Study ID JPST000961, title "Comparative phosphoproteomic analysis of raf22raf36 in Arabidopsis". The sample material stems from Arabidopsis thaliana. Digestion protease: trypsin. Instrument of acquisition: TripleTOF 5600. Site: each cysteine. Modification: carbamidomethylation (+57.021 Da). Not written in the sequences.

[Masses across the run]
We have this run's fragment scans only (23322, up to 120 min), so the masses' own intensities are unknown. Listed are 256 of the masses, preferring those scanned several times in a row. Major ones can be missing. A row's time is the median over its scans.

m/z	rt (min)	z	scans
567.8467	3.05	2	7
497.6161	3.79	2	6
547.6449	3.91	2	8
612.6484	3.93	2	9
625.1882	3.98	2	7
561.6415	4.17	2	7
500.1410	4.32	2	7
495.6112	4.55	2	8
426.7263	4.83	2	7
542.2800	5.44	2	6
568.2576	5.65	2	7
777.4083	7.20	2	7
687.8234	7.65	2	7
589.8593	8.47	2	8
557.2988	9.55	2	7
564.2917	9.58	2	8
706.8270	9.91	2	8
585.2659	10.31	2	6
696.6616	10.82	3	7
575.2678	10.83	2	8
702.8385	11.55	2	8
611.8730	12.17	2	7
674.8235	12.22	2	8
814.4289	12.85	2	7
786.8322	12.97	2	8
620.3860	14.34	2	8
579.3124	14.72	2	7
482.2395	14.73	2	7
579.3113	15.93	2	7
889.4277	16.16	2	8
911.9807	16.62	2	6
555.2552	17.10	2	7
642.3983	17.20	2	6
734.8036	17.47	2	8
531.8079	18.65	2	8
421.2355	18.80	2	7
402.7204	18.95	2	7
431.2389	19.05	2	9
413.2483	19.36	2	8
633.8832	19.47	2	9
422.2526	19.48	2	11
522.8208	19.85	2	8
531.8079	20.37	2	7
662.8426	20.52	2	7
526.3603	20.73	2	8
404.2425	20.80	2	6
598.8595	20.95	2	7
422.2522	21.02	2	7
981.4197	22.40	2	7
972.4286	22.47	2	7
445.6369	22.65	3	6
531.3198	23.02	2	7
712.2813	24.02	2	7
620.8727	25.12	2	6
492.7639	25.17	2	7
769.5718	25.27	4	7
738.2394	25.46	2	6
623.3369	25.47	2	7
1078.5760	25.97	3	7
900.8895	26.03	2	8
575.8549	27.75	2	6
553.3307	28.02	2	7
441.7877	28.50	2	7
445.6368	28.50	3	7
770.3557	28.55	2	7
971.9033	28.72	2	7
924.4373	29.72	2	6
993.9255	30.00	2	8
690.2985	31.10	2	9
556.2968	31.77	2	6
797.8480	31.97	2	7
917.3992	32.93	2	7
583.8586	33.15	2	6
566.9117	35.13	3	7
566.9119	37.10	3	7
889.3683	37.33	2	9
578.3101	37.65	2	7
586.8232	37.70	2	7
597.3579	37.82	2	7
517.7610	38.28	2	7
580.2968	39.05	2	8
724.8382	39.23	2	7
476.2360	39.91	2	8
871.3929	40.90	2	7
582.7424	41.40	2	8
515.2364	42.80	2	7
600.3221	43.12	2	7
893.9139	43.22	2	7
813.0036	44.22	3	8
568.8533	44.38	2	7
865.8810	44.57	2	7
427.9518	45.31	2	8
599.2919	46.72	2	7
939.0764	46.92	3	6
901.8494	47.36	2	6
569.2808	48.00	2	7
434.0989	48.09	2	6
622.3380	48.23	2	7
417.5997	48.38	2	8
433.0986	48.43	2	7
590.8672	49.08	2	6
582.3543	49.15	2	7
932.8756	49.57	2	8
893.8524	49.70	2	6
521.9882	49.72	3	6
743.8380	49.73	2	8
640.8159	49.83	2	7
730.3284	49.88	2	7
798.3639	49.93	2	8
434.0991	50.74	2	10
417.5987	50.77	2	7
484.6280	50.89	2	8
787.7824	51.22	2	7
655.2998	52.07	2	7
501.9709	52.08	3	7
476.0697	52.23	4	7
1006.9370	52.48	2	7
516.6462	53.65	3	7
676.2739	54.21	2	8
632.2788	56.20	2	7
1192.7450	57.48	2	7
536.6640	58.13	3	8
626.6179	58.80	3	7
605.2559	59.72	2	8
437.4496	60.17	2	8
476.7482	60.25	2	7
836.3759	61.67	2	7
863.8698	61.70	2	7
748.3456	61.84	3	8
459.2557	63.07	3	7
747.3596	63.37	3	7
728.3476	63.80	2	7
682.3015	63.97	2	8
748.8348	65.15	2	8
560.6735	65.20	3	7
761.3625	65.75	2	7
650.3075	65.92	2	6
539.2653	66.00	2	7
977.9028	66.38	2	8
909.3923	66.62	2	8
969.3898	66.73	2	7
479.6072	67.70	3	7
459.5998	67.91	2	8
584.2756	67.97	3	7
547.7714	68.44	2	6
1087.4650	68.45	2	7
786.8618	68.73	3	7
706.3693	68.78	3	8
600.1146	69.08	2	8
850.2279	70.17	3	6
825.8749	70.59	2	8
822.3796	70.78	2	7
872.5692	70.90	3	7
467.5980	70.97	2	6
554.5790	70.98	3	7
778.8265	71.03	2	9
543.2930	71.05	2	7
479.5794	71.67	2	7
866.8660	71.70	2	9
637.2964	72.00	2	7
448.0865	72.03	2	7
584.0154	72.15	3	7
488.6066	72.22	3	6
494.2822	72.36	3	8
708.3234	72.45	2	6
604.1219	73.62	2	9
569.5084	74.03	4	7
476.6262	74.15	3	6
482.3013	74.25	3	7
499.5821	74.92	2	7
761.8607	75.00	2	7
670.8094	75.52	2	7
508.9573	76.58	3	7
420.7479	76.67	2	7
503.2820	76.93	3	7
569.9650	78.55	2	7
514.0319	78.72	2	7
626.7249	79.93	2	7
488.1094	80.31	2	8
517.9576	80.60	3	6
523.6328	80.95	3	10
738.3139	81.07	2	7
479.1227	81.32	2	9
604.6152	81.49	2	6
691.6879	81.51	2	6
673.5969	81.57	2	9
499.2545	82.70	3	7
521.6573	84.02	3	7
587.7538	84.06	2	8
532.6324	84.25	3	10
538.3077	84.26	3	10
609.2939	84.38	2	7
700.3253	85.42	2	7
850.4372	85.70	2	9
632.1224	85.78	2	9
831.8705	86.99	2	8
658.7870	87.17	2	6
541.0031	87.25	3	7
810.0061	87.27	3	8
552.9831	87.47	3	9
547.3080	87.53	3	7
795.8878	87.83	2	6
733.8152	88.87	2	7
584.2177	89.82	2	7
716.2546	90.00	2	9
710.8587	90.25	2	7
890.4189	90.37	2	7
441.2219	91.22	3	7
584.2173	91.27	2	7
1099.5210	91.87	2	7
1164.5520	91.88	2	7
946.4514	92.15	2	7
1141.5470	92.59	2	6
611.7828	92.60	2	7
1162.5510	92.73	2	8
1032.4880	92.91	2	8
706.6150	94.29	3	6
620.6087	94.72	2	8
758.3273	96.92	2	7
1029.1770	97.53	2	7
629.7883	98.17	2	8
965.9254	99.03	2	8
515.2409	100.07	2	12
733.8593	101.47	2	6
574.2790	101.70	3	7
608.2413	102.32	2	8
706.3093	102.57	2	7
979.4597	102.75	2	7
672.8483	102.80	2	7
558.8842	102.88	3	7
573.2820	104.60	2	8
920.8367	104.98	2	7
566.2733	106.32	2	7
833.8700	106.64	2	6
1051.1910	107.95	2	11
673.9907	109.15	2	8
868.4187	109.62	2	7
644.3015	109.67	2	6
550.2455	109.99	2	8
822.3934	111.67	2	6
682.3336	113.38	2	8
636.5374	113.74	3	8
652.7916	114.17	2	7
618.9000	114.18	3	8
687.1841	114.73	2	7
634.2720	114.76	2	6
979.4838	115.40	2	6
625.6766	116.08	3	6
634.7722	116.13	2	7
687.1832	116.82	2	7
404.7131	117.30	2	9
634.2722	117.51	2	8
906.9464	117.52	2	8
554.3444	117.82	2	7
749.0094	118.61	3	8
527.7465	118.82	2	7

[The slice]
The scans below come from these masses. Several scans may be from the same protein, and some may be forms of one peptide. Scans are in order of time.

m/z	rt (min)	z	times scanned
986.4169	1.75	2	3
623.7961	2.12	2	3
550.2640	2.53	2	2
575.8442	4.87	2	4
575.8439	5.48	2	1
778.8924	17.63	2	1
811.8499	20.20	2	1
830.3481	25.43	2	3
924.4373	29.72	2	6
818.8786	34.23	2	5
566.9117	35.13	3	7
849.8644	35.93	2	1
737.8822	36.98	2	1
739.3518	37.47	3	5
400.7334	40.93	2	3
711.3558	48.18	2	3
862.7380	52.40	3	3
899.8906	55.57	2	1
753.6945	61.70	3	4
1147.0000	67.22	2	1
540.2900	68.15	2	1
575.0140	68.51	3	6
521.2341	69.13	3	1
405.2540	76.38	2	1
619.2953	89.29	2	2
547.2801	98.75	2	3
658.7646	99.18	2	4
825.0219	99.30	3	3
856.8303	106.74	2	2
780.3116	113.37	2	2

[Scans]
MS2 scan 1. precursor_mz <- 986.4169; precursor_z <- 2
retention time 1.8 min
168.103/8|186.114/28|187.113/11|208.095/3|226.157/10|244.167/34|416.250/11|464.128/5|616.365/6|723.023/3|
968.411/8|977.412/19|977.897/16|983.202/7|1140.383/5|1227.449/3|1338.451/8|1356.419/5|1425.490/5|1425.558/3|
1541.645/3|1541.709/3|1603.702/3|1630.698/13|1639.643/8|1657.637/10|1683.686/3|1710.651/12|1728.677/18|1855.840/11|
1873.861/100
Possible sequences:
1) (+42.01)-ASENNGS(+79.97)RSDSESITAPK, less likely
2) (+42.01)-ASENNGSRS(+79.97)DSESITAPK, less likely
3) (+42.01)-AS(+79.97)ENNGSRSDSESITAPK, less likely
4) (+42.01)-ASENNGSRSDS(+79.97)ESITAPK, less likely
Too few site-determining ions to place the modification firmly.
From: GDP-mannose 4,6 dehydratase 2 (MUR1, P93031)
Marked peaks, taking the likeliest candidate: 244.167 = y2 | 416.250 = y4 | 616.365 = y6 | 1140.383 = b10 | 1227.449 = b11 | 1657.637 = b15 | 1728.677 = b16 | 226.157 = y2-H2O | 1338.451 = b12-H2O | 1425.490 = b13-H2O | 1639.643 = b15-H2O | 1630.698 = b16-H3PO4 | 1710.651 = b16-H2O | 977.412 = p-H2O++ | 977.897 = p-NH3++

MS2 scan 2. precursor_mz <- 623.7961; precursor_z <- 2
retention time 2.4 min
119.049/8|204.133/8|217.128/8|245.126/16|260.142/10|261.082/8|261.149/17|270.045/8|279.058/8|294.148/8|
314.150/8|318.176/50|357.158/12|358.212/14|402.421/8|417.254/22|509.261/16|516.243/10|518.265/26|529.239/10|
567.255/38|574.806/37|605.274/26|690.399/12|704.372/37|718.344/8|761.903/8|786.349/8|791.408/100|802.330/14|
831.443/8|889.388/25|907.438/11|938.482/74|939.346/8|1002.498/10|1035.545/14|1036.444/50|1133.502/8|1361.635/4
Possible sequences:
1) LPFSAS(+79.97)FVGGGK, almost certain
From: Protein S40-7 (S40-7, Q9LKA1)
Marked peaks: 204.133 = y2 | 318.176 = y4 | 417.254 = y5 | 889.388 = y9 | 1036.444 = y10 | 1133.502 = y11 | 567.255 = y11++ | 358.212 = b3 | 357.158 = y7-H2O++ | 704.372 = y8-H3PO4 | 791.408 = y9-H3PO4 | 938.482 = y10-H3PO4 | 1035.545 = y11-H3PO4 | 518.265 = y11-H3PO4++ | 831.443 = b8-H3PO4 | 1002.498 = b11-H3PO4 | 574.806 = p-H3PO4++

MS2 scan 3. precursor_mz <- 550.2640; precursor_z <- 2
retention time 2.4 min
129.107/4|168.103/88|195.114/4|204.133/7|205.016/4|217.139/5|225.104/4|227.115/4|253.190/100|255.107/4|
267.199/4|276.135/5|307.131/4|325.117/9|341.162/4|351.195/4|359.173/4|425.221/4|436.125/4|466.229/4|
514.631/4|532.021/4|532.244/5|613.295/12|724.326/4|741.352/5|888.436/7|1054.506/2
Possible sequences:
1) NPFQFDFGK, almost certain
From: Protein PLASTID TRANSCRIPTIONALLY ACTIVE 16, chloroplastic (PTAC16, Q9STF2)
Marked peaks: 204.133 = y2 | 466.229 = y4 | 613.295 = y5 | 741.352 = y6 | 888.436 = y7 | 359.173 = b3 | 225.104 = y4-NH3++ | 724.326 = y6-NH3 | 341.162 = b3-H2O

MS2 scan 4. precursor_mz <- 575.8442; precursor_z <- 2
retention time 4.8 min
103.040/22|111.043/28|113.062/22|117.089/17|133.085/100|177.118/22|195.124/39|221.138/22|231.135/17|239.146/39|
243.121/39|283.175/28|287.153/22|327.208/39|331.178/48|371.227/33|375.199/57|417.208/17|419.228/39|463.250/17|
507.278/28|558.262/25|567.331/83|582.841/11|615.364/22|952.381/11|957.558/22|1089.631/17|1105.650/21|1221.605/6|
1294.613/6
Possible sequences: no peptide assigned

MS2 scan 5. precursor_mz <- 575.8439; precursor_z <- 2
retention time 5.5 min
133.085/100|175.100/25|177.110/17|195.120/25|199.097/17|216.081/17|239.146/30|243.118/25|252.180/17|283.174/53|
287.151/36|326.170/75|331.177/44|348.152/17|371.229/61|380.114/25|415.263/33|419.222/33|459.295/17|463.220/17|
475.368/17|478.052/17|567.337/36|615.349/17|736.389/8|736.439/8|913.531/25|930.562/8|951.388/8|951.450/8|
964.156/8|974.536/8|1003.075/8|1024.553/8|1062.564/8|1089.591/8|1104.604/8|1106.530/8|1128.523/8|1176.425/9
Possible sequences: unassigned

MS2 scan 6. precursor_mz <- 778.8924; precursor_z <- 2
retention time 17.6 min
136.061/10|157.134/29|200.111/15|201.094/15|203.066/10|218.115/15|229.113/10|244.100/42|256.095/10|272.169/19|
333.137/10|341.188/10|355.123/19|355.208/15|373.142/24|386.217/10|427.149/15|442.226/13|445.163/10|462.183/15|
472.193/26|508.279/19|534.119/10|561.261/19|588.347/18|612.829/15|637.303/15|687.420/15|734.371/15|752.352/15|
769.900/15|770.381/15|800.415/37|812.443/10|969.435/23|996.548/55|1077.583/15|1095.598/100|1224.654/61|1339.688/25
Possible sequences:
1) ALSTSKPDPVVEDQA, almost certain
From: Small ribosomal subunit protein uS5x (RPS2C, P49688)
Marked peaks: 218.115 = y2 | 333.137 = y3 | 462.183 = y4 | 561.261 = y5 | 969.435 = y9 | 800.415 = b8 | 996.548 = b10 | 1095.598 = b11 | 1224.654 = b12 | 612.829 = b12++ | 1339.688 = b13 | 734.371 = b14++ | 445.163 = y4-NH3 | 442.226 = b5-H2O | 1077.583 = b11-H2O | 157.134 = a2 | 769.900 = p-H2O++ | 770.381 = p-NH3++ | 508.279 = internal-PDPVV

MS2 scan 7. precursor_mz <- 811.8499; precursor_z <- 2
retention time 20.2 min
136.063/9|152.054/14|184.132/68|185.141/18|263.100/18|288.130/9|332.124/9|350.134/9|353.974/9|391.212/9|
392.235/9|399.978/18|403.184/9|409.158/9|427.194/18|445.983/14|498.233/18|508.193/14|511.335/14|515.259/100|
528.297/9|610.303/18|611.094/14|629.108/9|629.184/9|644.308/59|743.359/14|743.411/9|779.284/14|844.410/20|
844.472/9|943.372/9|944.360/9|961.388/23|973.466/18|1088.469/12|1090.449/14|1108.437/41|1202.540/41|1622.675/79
Possible sequences:
1) DFSANDETVEPENR, almost certain
From: Pullulanase 1, chloroplastic (PU1, Q8GTR4)
Marked peaks: 515.259 = y4 | 644.308 = y5 | 743.359 = y6 | 844.410 = y7 | 973.466 = y8 | 1088.469 = y9 | 1202.540 = y10 | 263.100 = b2 | 350.134 = b3 | 779.284 = b7 | 1108.437 = b10 | 498.233 = y4-NH3 | 332.124 = b3-H2O | 961.388 = b9-H2O | 1090.449 = b10-H2O

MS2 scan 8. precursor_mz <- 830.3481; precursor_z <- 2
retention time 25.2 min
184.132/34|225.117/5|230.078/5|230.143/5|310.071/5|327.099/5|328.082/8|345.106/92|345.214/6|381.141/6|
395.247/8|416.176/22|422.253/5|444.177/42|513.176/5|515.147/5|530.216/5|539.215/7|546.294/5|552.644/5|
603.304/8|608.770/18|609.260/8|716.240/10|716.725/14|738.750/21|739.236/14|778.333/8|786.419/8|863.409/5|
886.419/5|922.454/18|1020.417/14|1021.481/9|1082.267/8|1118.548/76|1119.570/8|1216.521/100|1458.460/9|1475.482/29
Possible sequences:
1) DNDVPVS(+79.97)YSGSGGPTK, about even
2) DNDVPVSYS(+79.97)GSGGPTK, about even
Too few site-determining ions to place the modification firmly.
From: Uncharacterized TPR repeat-containing protein At1g05150 (At1g05150, O23052)
Marked peaks, taking the likeliest candidate: 345.214 = y3 | 546.294 = y6 | 603.304 = y7 | 1020.417 = y10 | 1216.521 = y12 | 608.770 = y12++ | 230.078 = b2 | 345.106 = b3 | 444.177 = b4 | 1021.481 = y11-H3PO4 | 1118.548 = y12-H3PO4 | 327.099 = b3-H2O | 328.082 = b3-NH3

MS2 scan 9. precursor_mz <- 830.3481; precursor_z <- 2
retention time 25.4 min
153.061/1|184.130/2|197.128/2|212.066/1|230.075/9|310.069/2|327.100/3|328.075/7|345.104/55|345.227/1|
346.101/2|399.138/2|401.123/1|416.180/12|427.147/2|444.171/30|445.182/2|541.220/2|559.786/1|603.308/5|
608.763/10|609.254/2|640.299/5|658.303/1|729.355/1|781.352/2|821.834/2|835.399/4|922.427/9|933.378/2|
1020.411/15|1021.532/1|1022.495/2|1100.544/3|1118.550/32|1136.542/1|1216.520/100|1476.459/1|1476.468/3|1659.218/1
Possible sequences:
1) DNDVPVSYS(+79.97)GSGGPTK, more likely than not
From: Uncharacterized TPR repeat-containing protein At1g05150 (At1g05150, O23052), if the peptide is right
Marked peaks: 603.308 = y7 | 933.378 = y9 | 1020.411 = y10 | 1216.520 = y12 | 608.763 = y12++ | 658.303 = y13++ | 230.075 = b2 | 345.104 = b3 | 444.171 = b4 | 541.220 = b5 | 640.299 = b6 | 835.399 = y9-H3PO4 | 922.427 = y10-H3PO4 | 1118.550 = y12-H3PO4 | 559.786 = y12-H3PO4++ | 212.066 = b2-H2O | 327.100 = b3-H2O | 328.075 = b3-NH3 | 427.147 = b4-NH3 | 416.180 = a4 | 781.352 = p-H3PO4++ | 821.834 = p-NH3++ | 197.128 = internal-VP

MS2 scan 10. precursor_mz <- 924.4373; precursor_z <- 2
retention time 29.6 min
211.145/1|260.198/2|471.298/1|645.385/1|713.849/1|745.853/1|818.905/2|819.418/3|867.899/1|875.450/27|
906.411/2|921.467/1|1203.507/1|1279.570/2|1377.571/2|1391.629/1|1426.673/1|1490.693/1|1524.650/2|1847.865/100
Possible sequences: no confident match

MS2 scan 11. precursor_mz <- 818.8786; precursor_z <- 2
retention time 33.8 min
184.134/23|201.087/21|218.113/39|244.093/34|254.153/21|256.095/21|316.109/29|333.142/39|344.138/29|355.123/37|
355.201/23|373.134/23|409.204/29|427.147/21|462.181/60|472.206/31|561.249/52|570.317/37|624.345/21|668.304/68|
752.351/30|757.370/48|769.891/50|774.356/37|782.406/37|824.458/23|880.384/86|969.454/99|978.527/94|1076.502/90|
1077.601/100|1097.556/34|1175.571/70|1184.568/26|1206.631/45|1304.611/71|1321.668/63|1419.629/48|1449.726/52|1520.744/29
Compared with scan 6, this peptide measures about 79.97 Da heavier. Recurring here: that scan's y2, y3, y4, y5 and y9. Moved by the same mass, divided by the ion's charge: that scan's b8 to 880.384, b10 to 1076.502, b11 to 1175.571, b12 to 1304.611, b14++ to 774.356.
Possible sequences:
1) ALS(+79.97)TSKPDPVVEDQA, highly likely
2) ALST(+79.97)SKPDPVVEDQA, less likely
3) ALSTS(+79.97)KPDPVVEDQA, less likely
Too few site-determining ions to place the modification firmly.
From: Small ribosomal subunit protein uS5x (RPS2C, P49688)
Marked peaks, taking the likeliest candidate: 218.113 = y2 | 333.142 = y3 | 462.181 = y4 | 561.249 = y5 | 757.370 = y7 | 969.454 = y9 | 1097.556 = y10 | 1184.568 = y11 | 668.304 = b6 | 880.384 = b8 | 1076.502 = b10 | 1175.571 = b11 | 1304.611 = b12 | 1419.629 = b13 | 774.356 = b14++ | 201.087 = y2-NH3 | 316.109 = y3-NH3 | 254.153 = b3-H3PO4 | 355.201 = b4-H3PO4 | 570.317 = b6-H3PO4 | 782.406 = b8-H3PO4 | 978.527 = b10-H3PO4 | 1077.601 = b11-H3PO4 | 1206.631 = b12-H3PO4 | 1321.668 = b13-H3PO4 | 1449.726 = b14-H3PO4 | 769.891 = p-H3PO4++ | 244.093 = internal-DQ | 355.123 = internal-EDQ-H2O | 373.134 = internal-EDQ | 472.206 = internal-VEDQ

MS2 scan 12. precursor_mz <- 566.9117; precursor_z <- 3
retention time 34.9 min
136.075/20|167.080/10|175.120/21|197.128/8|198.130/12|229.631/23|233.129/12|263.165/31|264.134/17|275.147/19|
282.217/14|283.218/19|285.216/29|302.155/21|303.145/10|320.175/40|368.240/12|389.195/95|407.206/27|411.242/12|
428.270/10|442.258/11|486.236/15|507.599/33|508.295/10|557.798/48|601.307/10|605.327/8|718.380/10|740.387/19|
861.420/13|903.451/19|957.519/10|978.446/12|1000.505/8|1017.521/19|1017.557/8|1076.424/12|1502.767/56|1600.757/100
Possible sequences:
1) RYS(+79.97)PPYYS(+79.97)PPRR, highly likely
2) RYSPPY(+79.97)YS(+79.97)PPRR, less likely
3) RYSPPYY(+79.97)S(+79.97)PPRR, less likely
Too few site-determining ions to place the modification firmly.
From: Serine/arginine-rich SC35-like splicing factor SCL30 (SCL30, Q8L3X8)
Marked peaks, taking the likeliest candidate: 175.120 = y1 | 428.270 = y3 | 263.165 = y4++ | 320.175 = b2 | 411.242 = y3-NH3 | 508.295 = y4-NH3 | 1017.521 = y8-H3PO4 | 557.798 = y9-H3PO4++ | 303.145 = b2-NH3 | 389.195 = b3-H3PO4 | 486.236 = b4-H3PO4 | 1076.424 = b8-H3PO4 | 136.075 = immonium Y

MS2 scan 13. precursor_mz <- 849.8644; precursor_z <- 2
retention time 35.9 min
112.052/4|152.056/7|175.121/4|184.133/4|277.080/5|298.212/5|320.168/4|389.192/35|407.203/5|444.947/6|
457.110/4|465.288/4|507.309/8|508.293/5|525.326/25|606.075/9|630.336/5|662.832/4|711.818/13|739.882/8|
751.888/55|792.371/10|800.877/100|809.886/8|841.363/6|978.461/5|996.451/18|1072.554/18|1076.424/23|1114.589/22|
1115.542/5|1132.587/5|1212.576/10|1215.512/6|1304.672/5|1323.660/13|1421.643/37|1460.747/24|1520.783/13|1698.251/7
Possible sequences:
1) RYS(+79.97)PPYYS(+79.97)PPRR, more likely than not
2) RYSPPYY(+79.97)S(+79.97)PPRR, less likely
3) RYSPPY(+79.97)YS(+79.97)PPRR, less likely
Too few site-determining ions to place the modification firmly.
From: Serine/arginine-rich SC35-like splicing factor SCL30 (SCL30, Q8L3X8)
Marked peaks, taking the likeliest candidate: 175.121 = y1 | 525.326 = y4 | 1212.576 = y9 | 320.168 = b2 | 508.293 = y4-NH3 | 1114.589 = y9-H3PO4 | 389.192 = b3-H3PO4 | 1076.424 = b8-H3PO4 | 800.877 = p-H3PO4++ | 841.363 = p-NH3++

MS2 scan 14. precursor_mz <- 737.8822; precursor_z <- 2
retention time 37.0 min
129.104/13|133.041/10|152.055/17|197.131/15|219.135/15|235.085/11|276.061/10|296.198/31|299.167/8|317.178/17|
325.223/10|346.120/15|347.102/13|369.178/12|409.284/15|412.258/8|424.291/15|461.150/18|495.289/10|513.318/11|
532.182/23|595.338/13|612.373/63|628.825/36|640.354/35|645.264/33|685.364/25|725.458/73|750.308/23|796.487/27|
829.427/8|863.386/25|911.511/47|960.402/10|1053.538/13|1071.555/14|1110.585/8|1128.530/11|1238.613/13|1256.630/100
Possible sequences:
1) TSKPVVIADCGQIS, almost certain
From: Peptidyl-prolyl cis-trans isomerase CYP19-1 (CYP19-1, Q38900)
Marked peaks: 219.135 = y2 | 750.308 = y7 | 863.386 = y8 | 317.178 = b3 | 612.373 = b6 | 725.458 = b7 | 796.487 = b8 | 911.511 = b9 | 1071.555 = b10 | 1256.630 = b12 | 628.825 = b12++ | 685.364 = b13++ | 299.167 = b3-H2O | 495.289 = b5-H2O | 595.338 = b6-NH3 | 1053.538 = b10-H2O | 1238.613 = b12-H2O | 197.131 = internal-PV | 296.198 = internal-PVV | 325.223 = internal-KPV | 346.120 = internal-CGQ | 347.102 = internal-ADC | 409.284 = internal-PVVI | 412.258 = internal-SKPV | 424.291 = internal-KPVV

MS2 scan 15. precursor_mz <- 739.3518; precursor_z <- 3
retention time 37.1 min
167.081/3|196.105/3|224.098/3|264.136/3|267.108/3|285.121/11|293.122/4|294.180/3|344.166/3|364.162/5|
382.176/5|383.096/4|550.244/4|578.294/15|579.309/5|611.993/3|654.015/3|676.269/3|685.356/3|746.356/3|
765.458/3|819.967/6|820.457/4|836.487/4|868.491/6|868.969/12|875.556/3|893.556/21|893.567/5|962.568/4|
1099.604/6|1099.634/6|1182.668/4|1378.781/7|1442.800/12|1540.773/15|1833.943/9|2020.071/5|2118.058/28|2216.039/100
Possible sequences:
1) ASGS(+79.97)PPVPVM(+15.99)HS(+79.97)PPRPVTVK, more likely than not
2) AS(+79.97)GSPPVPVM(+15.99)HS(+79.97)PPRPVTVK, less likely
Too few site-determining ions to place the modification firmly.
From: SNW/SKI-interacting protein (SKIP, O80653)
Marked peaks, taking the likeliest candidate: 893.556 = y8 | 1540.773 = y13 | 1833.943 = y16 | 383.096 = b4 | 676.269 = b7 | 1099.634 = y10-H3PO4 | 1442.800 = y13-H3PO4 | 819.967 = y15-H3PO4++ | 868.491 = y16-H3PO4++ | 285.121 = b4-H3PO4 | 382.176 = b5-H3PO4 | 578.294 = b7-H3PO4 | 2216.039 = p | 294.180 = internal-PPV | 344.166 = internal-PVM(+15.99)

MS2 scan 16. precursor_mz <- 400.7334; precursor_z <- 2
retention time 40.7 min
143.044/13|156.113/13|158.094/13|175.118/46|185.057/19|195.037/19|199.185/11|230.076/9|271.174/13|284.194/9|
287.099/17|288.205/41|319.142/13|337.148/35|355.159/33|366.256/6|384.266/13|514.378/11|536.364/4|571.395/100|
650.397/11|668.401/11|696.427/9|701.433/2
Possible sequences:
1) NDGILLR, highly likely
From: Farnesyl pyrophosphate synthase 1, mitochondrial (FPS1, Q09152) (or a close relative)
Marked peaks: 175.118 = y1 | 288.205 = y2 | 514.378 = y4 | 571.395 = y5 | 230.076 = b2 | 287.099 = b3 | 158.094 = y1-NH3 | 271.174 = y2-NH3 | 384.266 = y3-NH3 | 668.401 = y6-H2O

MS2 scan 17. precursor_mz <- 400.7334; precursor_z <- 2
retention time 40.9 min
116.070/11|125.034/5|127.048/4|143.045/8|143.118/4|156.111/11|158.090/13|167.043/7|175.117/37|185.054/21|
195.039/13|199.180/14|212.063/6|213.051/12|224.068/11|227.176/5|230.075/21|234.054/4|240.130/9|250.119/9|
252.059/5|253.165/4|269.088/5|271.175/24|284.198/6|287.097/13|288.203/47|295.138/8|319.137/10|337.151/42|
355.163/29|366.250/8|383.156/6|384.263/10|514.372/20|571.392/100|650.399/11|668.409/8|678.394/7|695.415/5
The same precursor as scan 16 and at about the same time. The peaks in common include that scan's b2, b3, y1, y2, y4 and y5.
Possible sequences:
1) NDGILLR, highly likely
From: Farnesyl pyrophosphate synthase 1, mitochondrial (FPS1, Q09152) (or a close relative)
Marked peaks: 175.117 = y1 | 288.203 = y2 | 514.372 = y4 | 571.392 = y5 | 230.075 = b2 | 287.097 = b3 | 158.090 = y1-NH3 | 271.175 = y2-NH3 | 384.263 = y3-NH3 | 668.409 = y6-H2O | 212.063 = b2-H2O | 213.051 = b2-NH3 | 269.088 = b3-H2O | 383.156 = b4-NH3 | 199.180 = internal-IL-CO | 227.176 = internal-IL | 284.198 = internal-GIL

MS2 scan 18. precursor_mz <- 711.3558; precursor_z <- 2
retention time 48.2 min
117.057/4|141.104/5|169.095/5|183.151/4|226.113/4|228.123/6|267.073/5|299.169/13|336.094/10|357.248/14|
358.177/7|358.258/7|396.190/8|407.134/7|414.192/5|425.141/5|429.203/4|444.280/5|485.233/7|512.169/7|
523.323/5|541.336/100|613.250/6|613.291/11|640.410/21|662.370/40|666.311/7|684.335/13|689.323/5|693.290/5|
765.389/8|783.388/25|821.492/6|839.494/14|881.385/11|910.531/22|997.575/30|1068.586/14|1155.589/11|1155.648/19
Possible sequences:
1) S(+79.97)VSASAQAVPSPIK, almost certain
From: At4g24275 (At4g24275, Q84R17)
Marked peaks: 357.248 = y3 | 444.280 = y4 | 541.336 = y5 | 640.410 = y6 | 839.494 = y8 | 910.531 = y9 | 997.575 = y10 | 1068.586 = y11 | 1155.648 = y12 | 267.073 = b2 | 425.141 = b4 | 512.169 = b5 | 881.385 = b9 | 523.323 = y5-H2O | 821.492 = y8-H2O | 169.095 = b2-H3PO4 | 336.094 = b3-H2O | 407.134 = b4-H2O | 414.192 = b5-H3PO4 | 485.233 = b6-H3PO4 | 613.291 = b7-H3PO4 | 684.335 = b8-H3PO4 | 783.388 = b9-H3PO4 | 662.370 = p-H3PO4++ | 299.169 = internal-QAV

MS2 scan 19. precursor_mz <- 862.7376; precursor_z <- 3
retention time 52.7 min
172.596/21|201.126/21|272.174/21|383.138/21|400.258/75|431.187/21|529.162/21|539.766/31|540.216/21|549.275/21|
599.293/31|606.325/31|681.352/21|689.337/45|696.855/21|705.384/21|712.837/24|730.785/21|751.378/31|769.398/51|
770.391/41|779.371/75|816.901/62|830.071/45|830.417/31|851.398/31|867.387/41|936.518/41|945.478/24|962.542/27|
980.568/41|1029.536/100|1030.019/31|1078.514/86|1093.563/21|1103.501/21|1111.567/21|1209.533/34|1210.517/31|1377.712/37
Possible sequences:
1) S(+79.97)LTM(+15.99)PAAVSPGTPTTPTTPTT(+79.97)PRK, less likely
2) SLT(+79.97)M(+15.99)PAAVSPGTPTTPTTPTT(+79.97)PRK, less likely
3) SLTM(+15.99)PAAVS(+79.97)PGTPTTPTTPTT(+79.97)PRK, less likely
Too few site-determining ions to place the modification firmly.
From: Dormancy-associated protein 1 (DRM1, B9DGG8), if the peptide is right
Marked peaks, taking the likeliest candidate: 779.371 = y6 | 1078.514 = y9 | 539.766 = y9++ | 689.337 = y12++ | 816.901 = y15++ | 945.478 = y18++ | 1029.536 = y20++ | 1209.533 = b12 | 980.568 = y9-H3PO4 | 851.398 = y16-H2O++ | 599.293 = b6-H3PO4 | 769.398 = b8-H3PO4 | 1111.567 = b12-H3PO4 | 830.071 = p-H3PO4+++

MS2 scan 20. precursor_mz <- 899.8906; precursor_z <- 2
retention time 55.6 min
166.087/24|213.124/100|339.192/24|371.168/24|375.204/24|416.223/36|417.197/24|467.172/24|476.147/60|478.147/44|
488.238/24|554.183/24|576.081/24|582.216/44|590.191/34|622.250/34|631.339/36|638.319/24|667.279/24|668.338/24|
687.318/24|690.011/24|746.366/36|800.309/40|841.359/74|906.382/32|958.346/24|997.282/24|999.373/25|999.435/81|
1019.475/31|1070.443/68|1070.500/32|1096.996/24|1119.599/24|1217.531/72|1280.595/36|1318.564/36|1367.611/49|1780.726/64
Possible sequences:
1) N(+0.98)GVCSNFLCDSKPGDK, more likely than not
From: Ferredoxin--NADP reductase, root isozyme 2, chloroplastic (RFNR2, Q9S9P8), if the peptide is right
Marked peaks: 631.339 = y6 | 746.366 = y7 | 906.382 = y8 | 1019.475 = y9 | 1280.595 = y11 | 1367.611 = y12

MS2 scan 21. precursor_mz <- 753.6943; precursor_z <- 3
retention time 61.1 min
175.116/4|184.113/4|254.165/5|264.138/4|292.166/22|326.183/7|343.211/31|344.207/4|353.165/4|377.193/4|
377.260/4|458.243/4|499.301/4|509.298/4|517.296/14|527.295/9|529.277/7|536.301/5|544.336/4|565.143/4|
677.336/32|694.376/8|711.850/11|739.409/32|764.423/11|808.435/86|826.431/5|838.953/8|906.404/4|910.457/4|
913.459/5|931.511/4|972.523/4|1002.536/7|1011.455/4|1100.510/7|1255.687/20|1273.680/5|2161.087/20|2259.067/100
Possible sequences:
1) LDAARPTT(+79.97)PRPPS(+79.97)PLADAPR, more likely than not
2) LDAARPT(+79.97)TPRPPS(+79.97)PLADAPR, less likely
Too few site-determining ions to place the modification firmly.
From: Protein IQ-DOMAIN 14 (IQD14, Q8LPG9)
Marked peaks, taking the likeliest candidate: 175.116 = y1 | 343.211 = y3 | 458.243 = y4 | 529.277 = y5 | 739.409 = y7 | 1100.510 = y10 | 527.295 = b5 | 906.404 = b8 | 677.336 = b12++ | 326.183 = y3-NH3 | 1002.536 = y10-H3PO4 | 808.435 = b8-H3PO4 | 1255.687 = b12-H3PO4 | 711.850 = b13-H3PO4++ | 499.301 = a5 | 2259.067 = p

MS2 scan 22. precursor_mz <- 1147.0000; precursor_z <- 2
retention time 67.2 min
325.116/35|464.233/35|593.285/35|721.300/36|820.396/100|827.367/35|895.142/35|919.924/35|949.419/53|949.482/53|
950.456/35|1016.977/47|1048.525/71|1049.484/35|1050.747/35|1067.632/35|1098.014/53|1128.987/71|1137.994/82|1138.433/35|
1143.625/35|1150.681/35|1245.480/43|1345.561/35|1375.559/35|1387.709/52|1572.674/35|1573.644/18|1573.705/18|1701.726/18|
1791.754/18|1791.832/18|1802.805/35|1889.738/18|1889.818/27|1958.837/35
Possible sequences:
1) FQQSTM(+15.99)S(+79.97)PEIVEVQEESTK, highly likely
From: Protein kinase superfamily protein (AN1_LOCUS10583, A0A654F213)
Marked peaks: 464.233 = y4 | 593.285 = y5 | 820.396 = y7 | 1048.525 = y9 | 1387.709 = y12 | 1701.726 = y14 | 1802.805 = y15 | 1889.818 = y16 | 1245.480 = b10 | 1572.674 = b13 | 1958.837 = b16 | 1791.832 = y16-H3PO4 | 721.300 = b6-H2O | 1098.014 = p-H3PO4++ | 1137.994 = p-H2O++

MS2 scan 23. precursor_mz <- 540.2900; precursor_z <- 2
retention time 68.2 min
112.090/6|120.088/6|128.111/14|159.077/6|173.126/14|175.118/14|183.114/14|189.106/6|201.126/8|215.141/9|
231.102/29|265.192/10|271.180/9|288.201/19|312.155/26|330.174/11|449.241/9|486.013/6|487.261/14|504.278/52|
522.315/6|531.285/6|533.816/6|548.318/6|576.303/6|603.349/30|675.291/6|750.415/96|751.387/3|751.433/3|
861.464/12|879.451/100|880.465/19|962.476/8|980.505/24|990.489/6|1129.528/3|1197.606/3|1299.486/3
Possible sequences:
1) VTEFVSELR, almost certain
From: Glutathione S-transferase U19 (GSTU19, Q9ZRW8)
Marked peaks: 175.118 = y1 | 288.201 = y2 | 504.278 = y4 | 603.349 = y5 | 750.415 = y6 | 879.451 = y7 | 980.505 = y8 | 201.126 = b2 | 576.303 = b5 | 271.180 = y2-NH3 | 861.464 = y7-H2O | 962.476 = y8-H2O | 183.114 = b2-H2O | 312.155 = b3-H2O | 173.126 = a2 | 531.285 = p-H2O++

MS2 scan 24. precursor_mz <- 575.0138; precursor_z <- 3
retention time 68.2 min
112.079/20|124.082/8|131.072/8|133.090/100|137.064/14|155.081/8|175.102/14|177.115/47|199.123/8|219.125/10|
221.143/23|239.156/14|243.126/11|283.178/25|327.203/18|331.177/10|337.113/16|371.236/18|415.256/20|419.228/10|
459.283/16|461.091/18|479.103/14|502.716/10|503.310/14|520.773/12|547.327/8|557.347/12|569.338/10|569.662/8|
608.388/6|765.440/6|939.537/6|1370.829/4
Possible sequences: no peptide assigned

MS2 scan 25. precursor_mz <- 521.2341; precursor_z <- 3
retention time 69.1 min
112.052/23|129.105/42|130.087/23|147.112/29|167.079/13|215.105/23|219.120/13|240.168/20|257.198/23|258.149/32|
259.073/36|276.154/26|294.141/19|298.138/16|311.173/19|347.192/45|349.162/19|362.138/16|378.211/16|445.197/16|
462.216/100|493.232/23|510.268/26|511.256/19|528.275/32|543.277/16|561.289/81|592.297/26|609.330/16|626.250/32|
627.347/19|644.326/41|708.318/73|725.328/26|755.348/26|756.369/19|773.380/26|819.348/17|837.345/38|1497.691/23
Possible sequences:
1) KKS(+79.97)SDVEM(+15.99)VDAEK, more likely than not
2) KKSS(+79.97)DVEM(+15.99)VDAEK, less likely
Too few site-determining ions to place the modification firmly.
From: Nucleolin 1 (NUCL1, Q9FVQ1)
Marked peaks, taking the likeliest candidate: 147.112 = y1 | 276.154 = y2 | 347.192 = y3 | 462.216 = y4 | 561.289 = y5 | 708.318 = y6 | 257.198 = b2 | 626.250 = b5 | 725.328 = b6 | 130.087 = y1-NH3 | 258.149 = y2-H2O | 445.197 = y4-NH3 | 543.277 = y5-H2O | 644.326 = y6-CH4SO | 819.348 = y7-H2O | 240.168 = b2-NH3 | 528.275 = b5-H3PO4 | 627.347 = b6-H3PO4 | 837.345 = b7-NH3 | 362.138 = internal-M(+15.99)VD

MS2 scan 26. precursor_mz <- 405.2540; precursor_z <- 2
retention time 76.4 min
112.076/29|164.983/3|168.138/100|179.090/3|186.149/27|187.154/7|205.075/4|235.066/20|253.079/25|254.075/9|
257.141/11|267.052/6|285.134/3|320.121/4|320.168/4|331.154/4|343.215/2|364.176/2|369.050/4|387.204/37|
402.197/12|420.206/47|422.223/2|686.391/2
Possible sequences: no peptide assigned

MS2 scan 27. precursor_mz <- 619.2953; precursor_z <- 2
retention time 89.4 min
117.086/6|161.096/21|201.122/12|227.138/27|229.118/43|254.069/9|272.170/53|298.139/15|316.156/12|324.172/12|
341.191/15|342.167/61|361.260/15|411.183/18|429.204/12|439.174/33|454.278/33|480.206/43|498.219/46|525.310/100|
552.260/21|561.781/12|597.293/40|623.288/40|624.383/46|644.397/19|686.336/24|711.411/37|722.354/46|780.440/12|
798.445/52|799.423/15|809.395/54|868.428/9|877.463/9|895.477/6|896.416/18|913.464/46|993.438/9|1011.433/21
Possible sequences:
1) (+42.01)-ALDSSVALS(+79.97)PR, almost certain
From: Inorganic pyrophosphatase TTM1 (TTM1, Q9C9B9)
Marked peaks: 272.170 = y2 | 439.174 = y3 | 552.260 = y4 | 623.288 = y5 | 722.354 = y6 | 809.395 = y7 | 896.416 = y8 | 1011.433 = y9 | 227.138 = b2 | 342.167 = b3 | 429.204 = b4 | 686.336 = b7 | 799.423 = b8 | 341.191 = y3-H3PO4 | 454.278 = y4-H3PO4 | 525.310 = y5-H3PO4 | 624.383 = y6-H3PO4 | 711.411 = y7-H3PO4 | 798.445 = y8-H3PO4 | 913.464 = y9-H3PO4 | 993.438 = y9-H2O | 411.183 = b4-H2O | 498.219 = b5-H2O | 597.293 = b6-H2O | 868.428 = b9-H3PO4 | 201.122 = internal-LD-CO | 229.118 = internal-LD

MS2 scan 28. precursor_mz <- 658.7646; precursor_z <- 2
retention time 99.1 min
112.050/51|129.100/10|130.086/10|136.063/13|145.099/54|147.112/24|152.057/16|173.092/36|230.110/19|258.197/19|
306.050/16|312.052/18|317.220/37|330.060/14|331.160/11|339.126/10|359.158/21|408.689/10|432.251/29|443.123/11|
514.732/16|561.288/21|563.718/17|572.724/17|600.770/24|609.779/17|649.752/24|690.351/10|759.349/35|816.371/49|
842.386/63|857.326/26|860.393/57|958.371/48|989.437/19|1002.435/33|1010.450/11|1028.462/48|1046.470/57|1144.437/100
Possible sequences:
1) TAGETS(+79.97)EEDGLK, almost certain
From: Protein REDUCED CHLOROPLAST COVERAGE 1 (REC1, F4HS99)
Marked peaks: 147.112 = y1 | 317.220 = y3 | 432.251 = y4 | 561.288 = y5 | 857.326 = y7 | 958.371 = y8 | 1144.437 = y10 | 572.724 = y10++ | 173.092 = b2 | 230.110 = b3 | 359.158 = b4 | 129.100 = y1-H2O | 130.086 = y1-NH3 | 759.349 = y7-H3PO4 | 860.393 = y8-H3PO4 | 989.437 = y9-H3PO4 | 1046.470 = y10-H3PO4 | 563.718 = y10-H2O++ | 145.099 = a2 | 331.160 = a4 | 609.779 = p-H3PO4++ | 649.752 = p-H2O++

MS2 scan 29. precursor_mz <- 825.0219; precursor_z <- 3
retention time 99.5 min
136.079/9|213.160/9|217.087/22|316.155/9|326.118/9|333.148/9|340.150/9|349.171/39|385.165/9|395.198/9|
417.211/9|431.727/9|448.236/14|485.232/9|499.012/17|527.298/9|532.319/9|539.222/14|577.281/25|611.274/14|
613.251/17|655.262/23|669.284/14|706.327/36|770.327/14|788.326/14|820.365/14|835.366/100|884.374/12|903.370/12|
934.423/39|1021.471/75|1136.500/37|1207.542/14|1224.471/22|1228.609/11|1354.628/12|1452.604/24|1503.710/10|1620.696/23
Possible sequences:
1) SEVS(+79.97)PERETELDSVEEEVDSK, highly likely
From: Putative WEB family protein At1g65010, chloroplastic (At1g65010, F4I8B9)
Marked peaks: 349.171 = y3 | 448.236 = y4 | 577.281 = y5 | 706.327 = y6 | 835.366 = y7 | 934.423 = y8 | 1021.471 = y9 | 1136.500 = y10 | 316.155 = b3 | 1224.471 = b10 | 669.284 = b11++ | 1452.604 = b12 | 770.327 = b13++ | 884.374 = b15++ | 385.165 = b4-H3PO4 | 611.274 = b6-H3PO4 | 539.222 = b9-H2O++ | 1354.628 = b12-H3PO4 | 1620.696 = b14-H2O

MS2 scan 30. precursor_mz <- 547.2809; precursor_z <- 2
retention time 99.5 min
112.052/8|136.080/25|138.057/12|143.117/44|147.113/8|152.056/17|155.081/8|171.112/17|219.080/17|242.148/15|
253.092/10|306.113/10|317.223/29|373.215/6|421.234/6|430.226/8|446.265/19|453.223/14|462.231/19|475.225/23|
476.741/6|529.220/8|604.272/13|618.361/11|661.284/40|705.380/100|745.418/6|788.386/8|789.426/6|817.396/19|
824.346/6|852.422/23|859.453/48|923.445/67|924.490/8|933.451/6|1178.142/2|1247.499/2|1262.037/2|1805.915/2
Possible sequences:
1) AVAM(+15.99)SATEGLK, almost certain
From: ATP synthase subunit beta, chloroplastic (atpB, P19366)
Marked peaks: 147.113 = y1 | 317.223 = y3 | 446.265 = y4 | 705.380 = y7 | 852.422 = y8 | 923.445 = y9 | 462.231 = y9++ | 171.112 = b2 | 242.148 = b3 | 859.453 = y9-CH4SO | 453.223 = y9-H2O++ | 143.117 = a2 | 219.080 = internal-AM(+15.99) | 306.113 = internal-AM(+15.99)S

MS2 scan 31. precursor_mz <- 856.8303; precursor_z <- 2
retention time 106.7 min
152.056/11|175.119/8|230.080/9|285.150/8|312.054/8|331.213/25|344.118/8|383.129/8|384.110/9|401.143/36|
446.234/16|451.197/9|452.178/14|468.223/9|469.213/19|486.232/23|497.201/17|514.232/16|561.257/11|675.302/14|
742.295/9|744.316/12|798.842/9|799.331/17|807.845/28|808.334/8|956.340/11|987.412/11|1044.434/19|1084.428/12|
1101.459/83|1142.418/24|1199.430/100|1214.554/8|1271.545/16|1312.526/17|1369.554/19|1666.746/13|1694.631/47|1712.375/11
Possible sequences:
1) NDNGIGGENS(+79.97)NDDGVR, almost certain
From: Zinc-finger homeodomain protein 9 (ZHD9, Q9LHF0)
Marked peaks: 175.119 = y1 | 331.213 = y3 | 446.234 = y4 | 561.257 = y5 | 675.302 = y6 | 956.340 = y8 | 1142.418 = y10 | 1199.430 = y11 | 1312.526 = y12 | 1369.554 = y13 | 742.295 = y14++ | 230.080 = b2 | 344.118 = b3 | 401.143 = b4 | 514.232 = b5 | 744.316 = y7-H3PO4 | 987.412 = y9-H3PO4 | 1044.434 = y10-H3PO4 | 1101.459 = y11-H3PO4 | 1214.554 = y12-H3PO4 | 1271.545 = y13-H3PO4 | 383.129 = b4-H2O | 384.110 = b4-NH3 | 497.201 = b5-NH3 | 486.232 = a5 | 807.845 = p-H3PO4++

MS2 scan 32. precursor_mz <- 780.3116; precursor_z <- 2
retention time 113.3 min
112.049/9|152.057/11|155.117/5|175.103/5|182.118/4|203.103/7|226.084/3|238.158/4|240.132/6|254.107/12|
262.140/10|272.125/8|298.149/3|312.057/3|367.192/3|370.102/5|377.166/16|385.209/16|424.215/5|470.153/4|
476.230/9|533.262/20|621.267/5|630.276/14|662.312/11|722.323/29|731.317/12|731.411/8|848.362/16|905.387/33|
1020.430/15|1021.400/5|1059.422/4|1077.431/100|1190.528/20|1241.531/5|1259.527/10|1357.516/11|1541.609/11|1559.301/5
Possible sequences:
1) TTS(+79.97)IGDGGEEGVDDK, almost certain
From: cDNA-5-encoded protein (Q38810)
Marked peaks: 262.140 = y2 | 377.166 = y3 | 476.230 = y4 | 533.262 = y5 | 848.362 = y8 | 905.387 = y9 | 1077.431 = y11 | 1190.528 = y12 | 1357.516 = y13 | 203.103 = b2 | 370.102 = b3 | 1059.422 = y11-H2O | 1259.527 = y13-H3PO4 | 630.276 = y13-H3PO4++ | 272.125 = b3-H3PO4 | 385.209 = b4-H3PO4 | 731.317 = p-H3PO4++

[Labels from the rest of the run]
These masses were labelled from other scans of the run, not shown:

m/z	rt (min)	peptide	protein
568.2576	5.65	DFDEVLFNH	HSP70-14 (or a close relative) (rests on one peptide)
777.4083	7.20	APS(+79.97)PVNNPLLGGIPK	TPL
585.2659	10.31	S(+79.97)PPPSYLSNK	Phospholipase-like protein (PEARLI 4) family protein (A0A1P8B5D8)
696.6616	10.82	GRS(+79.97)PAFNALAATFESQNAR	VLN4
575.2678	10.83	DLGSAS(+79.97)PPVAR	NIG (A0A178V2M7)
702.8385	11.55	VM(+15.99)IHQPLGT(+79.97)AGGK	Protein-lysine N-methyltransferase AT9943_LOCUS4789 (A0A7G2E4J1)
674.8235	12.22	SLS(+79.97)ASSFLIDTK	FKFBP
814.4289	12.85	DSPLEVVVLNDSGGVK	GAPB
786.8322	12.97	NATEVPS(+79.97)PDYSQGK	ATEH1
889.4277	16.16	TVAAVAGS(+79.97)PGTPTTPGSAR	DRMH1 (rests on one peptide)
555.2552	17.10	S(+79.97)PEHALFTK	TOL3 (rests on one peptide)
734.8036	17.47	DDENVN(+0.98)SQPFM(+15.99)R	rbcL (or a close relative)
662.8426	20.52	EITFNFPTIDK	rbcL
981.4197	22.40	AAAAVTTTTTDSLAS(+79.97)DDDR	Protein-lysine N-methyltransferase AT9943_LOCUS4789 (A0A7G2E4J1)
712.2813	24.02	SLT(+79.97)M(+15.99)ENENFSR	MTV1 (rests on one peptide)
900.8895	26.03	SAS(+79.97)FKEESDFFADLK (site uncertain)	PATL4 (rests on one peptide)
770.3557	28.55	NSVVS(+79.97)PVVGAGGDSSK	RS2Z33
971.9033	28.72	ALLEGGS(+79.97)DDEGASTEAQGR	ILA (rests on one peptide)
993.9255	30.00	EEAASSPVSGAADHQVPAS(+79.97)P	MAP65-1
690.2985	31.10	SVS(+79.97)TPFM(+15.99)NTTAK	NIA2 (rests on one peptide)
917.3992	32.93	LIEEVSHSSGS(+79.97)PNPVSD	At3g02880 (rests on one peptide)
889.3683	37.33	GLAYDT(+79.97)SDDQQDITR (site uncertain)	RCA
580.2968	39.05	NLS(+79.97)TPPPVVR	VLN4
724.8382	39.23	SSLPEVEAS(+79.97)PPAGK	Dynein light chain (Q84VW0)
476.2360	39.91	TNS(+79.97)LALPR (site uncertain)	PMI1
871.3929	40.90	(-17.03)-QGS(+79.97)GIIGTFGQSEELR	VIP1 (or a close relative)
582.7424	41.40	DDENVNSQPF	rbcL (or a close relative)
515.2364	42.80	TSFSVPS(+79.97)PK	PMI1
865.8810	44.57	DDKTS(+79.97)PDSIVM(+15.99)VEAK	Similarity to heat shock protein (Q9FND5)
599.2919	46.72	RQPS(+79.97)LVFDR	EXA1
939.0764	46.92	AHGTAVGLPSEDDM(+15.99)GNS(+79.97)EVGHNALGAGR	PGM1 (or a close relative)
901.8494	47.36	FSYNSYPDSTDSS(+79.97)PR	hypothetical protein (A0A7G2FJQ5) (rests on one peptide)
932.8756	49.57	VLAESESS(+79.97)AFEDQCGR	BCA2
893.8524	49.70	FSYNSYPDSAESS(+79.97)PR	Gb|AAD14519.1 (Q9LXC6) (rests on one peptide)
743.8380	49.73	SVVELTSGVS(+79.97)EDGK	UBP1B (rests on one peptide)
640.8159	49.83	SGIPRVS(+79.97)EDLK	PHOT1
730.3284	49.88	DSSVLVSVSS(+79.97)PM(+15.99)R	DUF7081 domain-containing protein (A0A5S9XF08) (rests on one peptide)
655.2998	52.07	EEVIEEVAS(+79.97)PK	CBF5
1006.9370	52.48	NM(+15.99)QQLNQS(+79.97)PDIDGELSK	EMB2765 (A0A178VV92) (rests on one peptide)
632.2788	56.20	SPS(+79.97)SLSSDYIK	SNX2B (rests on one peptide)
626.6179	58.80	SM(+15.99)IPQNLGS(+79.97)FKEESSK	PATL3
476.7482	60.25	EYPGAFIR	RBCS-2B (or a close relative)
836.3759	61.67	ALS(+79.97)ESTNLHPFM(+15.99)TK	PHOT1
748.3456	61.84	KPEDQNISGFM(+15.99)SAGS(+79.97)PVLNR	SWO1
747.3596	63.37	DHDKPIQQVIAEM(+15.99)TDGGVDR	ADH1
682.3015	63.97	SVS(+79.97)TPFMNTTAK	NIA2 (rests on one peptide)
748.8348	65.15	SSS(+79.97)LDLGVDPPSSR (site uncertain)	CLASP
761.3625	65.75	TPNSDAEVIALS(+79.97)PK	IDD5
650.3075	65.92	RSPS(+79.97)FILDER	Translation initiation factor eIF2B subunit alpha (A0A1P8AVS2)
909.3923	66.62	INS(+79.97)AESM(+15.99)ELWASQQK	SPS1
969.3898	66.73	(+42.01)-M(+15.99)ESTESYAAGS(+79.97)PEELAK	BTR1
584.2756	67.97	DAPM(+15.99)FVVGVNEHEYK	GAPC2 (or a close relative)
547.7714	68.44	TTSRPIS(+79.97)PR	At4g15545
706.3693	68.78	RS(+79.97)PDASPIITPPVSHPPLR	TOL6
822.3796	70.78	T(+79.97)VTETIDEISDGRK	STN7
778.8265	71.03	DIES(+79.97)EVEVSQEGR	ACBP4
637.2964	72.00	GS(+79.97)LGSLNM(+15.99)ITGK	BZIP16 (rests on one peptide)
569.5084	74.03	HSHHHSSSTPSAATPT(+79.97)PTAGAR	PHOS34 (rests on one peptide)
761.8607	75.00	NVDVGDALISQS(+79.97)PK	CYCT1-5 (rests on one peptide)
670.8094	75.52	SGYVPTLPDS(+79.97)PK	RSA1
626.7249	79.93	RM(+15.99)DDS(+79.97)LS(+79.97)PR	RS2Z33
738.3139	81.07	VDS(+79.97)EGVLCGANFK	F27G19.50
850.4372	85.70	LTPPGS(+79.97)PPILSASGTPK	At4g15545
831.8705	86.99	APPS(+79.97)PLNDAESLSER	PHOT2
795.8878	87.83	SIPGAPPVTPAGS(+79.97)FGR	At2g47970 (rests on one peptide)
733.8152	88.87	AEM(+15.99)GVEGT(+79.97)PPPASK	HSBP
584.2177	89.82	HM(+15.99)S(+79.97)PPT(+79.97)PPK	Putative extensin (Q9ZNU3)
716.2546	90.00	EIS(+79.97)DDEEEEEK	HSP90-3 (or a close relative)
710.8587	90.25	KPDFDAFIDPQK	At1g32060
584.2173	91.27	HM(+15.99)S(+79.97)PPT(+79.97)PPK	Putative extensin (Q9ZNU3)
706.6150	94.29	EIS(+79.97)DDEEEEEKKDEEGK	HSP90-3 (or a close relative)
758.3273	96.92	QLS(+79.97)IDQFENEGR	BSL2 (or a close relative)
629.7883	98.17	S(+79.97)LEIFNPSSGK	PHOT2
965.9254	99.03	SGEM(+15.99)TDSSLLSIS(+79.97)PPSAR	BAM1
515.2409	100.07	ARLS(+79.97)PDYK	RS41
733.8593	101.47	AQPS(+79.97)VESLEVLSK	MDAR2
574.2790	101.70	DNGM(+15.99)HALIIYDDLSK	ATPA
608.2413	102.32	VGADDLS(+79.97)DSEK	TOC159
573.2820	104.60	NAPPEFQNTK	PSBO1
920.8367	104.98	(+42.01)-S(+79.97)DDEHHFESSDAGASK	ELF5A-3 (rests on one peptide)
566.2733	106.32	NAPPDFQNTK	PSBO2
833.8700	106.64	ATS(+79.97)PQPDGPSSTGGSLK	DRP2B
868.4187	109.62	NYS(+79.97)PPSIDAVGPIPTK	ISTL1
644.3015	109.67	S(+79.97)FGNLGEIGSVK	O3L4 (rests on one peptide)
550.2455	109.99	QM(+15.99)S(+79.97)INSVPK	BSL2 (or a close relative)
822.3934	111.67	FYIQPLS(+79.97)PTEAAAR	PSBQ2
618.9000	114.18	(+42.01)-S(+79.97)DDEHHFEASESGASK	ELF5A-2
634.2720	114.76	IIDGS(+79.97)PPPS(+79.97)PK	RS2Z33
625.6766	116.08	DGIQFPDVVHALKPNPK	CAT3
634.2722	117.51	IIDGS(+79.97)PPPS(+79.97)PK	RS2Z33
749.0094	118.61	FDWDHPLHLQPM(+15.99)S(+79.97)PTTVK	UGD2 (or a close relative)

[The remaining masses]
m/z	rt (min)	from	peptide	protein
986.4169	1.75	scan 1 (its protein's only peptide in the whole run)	(+42.01)-ASENNGS(+79.97)RSDSESITAPK (site uncertain)	MUR1 (rests on one peptide)
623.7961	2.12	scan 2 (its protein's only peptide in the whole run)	LPFSAS(+79.97)FVGGGK	S40-7 (rests on one peptide)
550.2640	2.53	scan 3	NPFQFDFGK	PTAC16
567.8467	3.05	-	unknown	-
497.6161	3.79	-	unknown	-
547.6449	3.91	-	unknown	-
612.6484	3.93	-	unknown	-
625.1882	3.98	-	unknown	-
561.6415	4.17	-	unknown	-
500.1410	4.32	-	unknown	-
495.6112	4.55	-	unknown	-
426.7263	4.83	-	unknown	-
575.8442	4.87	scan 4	unknown	-
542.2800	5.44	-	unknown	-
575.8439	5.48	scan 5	unknown	-
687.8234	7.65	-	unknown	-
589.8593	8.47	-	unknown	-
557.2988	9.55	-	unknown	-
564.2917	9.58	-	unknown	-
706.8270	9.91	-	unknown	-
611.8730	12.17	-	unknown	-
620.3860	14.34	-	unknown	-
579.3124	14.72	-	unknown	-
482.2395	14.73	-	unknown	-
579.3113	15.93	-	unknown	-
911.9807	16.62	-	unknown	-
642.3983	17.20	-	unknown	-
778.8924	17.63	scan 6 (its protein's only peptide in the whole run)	ALSTSKPDPVVEDQA	RPS2C (rests on one peptide)
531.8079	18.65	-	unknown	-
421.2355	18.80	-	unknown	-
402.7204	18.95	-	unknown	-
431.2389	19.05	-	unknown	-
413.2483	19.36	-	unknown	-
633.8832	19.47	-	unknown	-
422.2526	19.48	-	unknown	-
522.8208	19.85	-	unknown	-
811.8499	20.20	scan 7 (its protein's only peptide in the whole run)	DFSANDETVEPENR	PU1 (rests on one peptide)
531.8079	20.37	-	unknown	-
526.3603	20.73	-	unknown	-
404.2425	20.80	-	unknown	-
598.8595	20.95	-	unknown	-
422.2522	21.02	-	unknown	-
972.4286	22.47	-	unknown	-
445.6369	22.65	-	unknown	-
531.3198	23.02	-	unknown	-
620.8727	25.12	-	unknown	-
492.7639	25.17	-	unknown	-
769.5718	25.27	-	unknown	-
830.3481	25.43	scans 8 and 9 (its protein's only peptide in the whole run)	DNDVPVSYS(+79.97)GSGGPTK (uncertain)	At1g05150, if the peptide is right (rests on one peptide)
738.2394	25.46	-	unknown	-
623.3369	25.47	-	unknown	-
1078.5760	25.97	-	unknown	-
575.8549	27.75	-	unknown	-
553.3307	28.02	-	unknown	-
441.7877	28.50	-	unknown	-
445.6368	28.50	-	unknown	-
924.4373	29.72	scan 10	unknown	-
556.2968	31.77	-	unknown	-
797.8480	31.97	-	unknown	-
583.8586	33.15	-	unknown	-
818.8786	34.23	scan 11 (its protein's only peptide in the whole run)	ALS(+79.97)TSKPDPVVEDQA (site uncertain)	RPS2C (rests on one peptide)
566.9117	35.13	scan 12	RYS(+79.97)PPYYS(+79.97)PPRR (site uncertain)	SCL30
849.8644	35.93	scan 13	RYS(+79.97)PPYYS(+79.97)PPRR (site uncertain)	SCL30
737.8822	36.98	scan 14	TSKPVVIADCGQIS	CYP19-1
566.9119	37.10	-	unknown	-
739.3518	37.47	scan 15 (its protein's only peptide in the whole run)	ASGS(+79.97)PPVPVM(+15.99)HS(+79.97)PPRPVTVK (site uncertain)	SKIP (rests on one peptide)
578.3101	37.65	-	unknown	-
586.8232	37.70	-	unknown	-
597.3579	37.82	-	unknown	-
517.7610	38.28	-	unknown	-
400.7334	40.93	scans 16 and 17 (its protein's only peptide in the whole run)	NDGILLR	FPS1 (or a close relative) (rests on one peptide)
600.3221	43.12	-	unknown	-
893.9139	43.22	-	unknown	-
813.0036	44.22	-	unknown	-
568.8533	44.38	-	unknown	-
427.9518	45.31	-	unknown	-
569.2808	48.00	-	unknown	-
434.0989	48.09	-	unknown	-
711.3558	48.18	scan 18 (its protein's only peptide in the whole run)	S(+79.97)VSASAQAVPSPIK	At4g24275 (Q84R17) (rests on one peptide)
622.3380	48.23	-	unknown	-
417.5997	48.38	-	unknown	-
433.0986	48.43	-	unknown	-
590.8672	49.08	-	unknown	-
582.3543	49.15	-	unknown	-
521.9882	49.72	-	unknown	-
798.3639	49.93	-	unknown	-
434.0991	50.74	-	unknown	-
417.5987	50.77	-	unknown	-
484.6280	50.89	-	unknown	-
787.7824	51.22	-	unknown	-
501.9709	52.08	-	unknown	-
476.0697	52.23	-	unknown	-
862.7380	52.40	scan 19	S(+79.97)LTM(+15.99)PAAVSPGTPTTPTTPTT(+79.97)PRK (only a guess)	DRM1, if the peptide is right
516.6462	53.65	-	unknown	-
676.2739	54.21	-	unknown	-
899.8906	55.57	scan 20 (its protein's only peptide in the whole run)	N(+0.98)GVCSNFLCDSKPGDK (uncertain)	RFNR2, if the peptide is right (rests on one peptide)
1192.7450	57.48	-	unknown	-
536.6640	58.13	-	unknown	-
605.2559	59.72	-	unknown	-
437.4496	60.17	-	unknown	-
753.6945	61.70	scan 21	LDAARPTT(+79.97)PRPPS(+79.97)PLADAPR (site uncertain)	IQD14
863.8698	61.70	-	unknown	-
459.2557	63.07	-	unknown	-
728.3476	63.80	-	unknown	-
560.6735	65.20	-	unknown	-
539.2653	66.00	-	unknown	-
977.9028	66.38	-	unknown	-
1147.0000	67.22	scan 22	FQQSTM(+15.99)S(+79.97)PEIVEVQEESTK	Protein kinase superfamily protein (A0A654F213)
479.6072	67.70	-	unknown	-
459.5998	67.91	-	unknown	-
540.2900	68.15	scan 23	VTEFVSELR	GSTU19
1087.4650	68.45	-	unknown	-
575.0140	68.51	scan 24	unknown	-
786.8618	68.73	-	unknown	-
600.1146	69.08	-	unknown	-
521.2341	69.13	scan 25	KKS(+79.97)SDVEM(+15.99)VDAEK (site uncertain)	NUCL1
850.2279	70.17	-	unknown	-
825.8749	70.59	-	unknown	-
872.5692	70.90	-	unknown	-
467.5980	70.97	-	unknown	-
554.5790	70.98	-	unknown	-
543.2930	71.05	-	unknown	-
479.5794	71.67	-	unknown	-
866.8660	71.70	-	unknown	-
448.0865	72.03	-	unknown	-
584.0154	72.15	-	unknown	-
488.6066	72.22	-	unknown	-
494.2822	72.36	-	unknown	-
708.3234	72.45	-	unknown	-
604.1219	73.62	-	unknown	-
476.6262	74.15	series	probably an ethoxylated polymer, one of a series with steps of C2H4O	-
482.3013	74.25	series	probably an ethoxylated polymer, one of a series with steps of C2H4O	-
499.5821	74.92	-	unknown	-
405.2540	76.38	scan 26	unknown	-
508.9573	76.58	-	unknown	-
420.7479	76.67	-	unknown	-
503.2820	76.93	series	probably an ethoxylated polymer, one of a series with steps of C2H4O	-
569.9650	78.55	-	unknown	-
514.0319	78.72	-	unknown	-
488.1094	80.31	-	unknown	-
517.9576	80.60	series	probably an ethoxylated polymer, one of a series with steps of C2H4O	-
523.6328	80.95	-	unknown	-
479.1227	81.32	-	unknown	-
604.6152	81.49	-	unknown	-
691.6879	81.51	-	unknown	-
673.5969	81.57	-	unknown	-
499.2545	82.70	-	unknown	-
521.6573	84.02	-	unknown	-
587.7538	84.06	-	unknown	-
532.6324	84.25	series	probably an ethoxylated polymer, one of a series with steps of C2H4O	-
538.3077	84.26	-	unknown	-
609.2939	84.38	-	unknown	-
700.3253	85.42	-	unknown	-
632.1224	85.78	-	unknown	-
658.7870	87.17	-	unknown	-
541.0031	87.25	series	probably an ethoxylated polymer, one of a series with steps of C2H4O	-
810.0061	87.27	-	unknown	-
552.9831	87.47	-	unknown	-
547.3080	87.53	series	probably an ethoxylated polymer, one of a series with steps of C2H4O	-
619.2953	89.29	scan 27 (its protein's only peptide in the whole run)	(+42.01)-ALDSSVALS(+79.97)PR	TTM1 (rests on one peptide)
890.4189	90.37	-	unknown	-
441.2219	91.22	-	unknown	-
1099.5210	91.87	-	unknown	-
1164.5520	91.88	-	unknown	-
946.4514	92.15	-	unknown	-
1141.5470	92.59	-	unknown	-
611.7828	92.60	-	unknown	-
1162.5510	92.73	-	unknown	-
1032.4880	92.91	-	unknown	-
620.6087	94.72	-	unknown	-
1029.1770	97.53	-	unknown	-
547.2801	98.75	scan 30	AVAM(+15.99)SATEGLK	atpB
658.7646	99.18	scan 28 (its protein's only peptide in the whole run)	TAGETS(+79.97)EEDGLK	REC1 (rests on one peptide)
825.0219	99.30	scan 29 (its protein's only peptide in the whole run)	SEVS(+79.97)PERETELDSVEEEVDSK	At1g65010 (rests on one peptide)
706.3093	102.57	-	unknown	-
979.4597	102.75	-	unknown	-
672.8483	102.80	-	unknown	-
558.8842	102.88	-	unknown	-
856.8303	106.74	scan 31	NDNGIGGENS(+79.97)NDDGVR	ZHD9
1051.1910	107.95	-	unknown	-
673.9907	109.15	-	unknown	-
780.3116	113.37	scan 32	TTS(+79.97)IGDGGEEGVDDK	cDNA-5-encoded protein (Q38810)
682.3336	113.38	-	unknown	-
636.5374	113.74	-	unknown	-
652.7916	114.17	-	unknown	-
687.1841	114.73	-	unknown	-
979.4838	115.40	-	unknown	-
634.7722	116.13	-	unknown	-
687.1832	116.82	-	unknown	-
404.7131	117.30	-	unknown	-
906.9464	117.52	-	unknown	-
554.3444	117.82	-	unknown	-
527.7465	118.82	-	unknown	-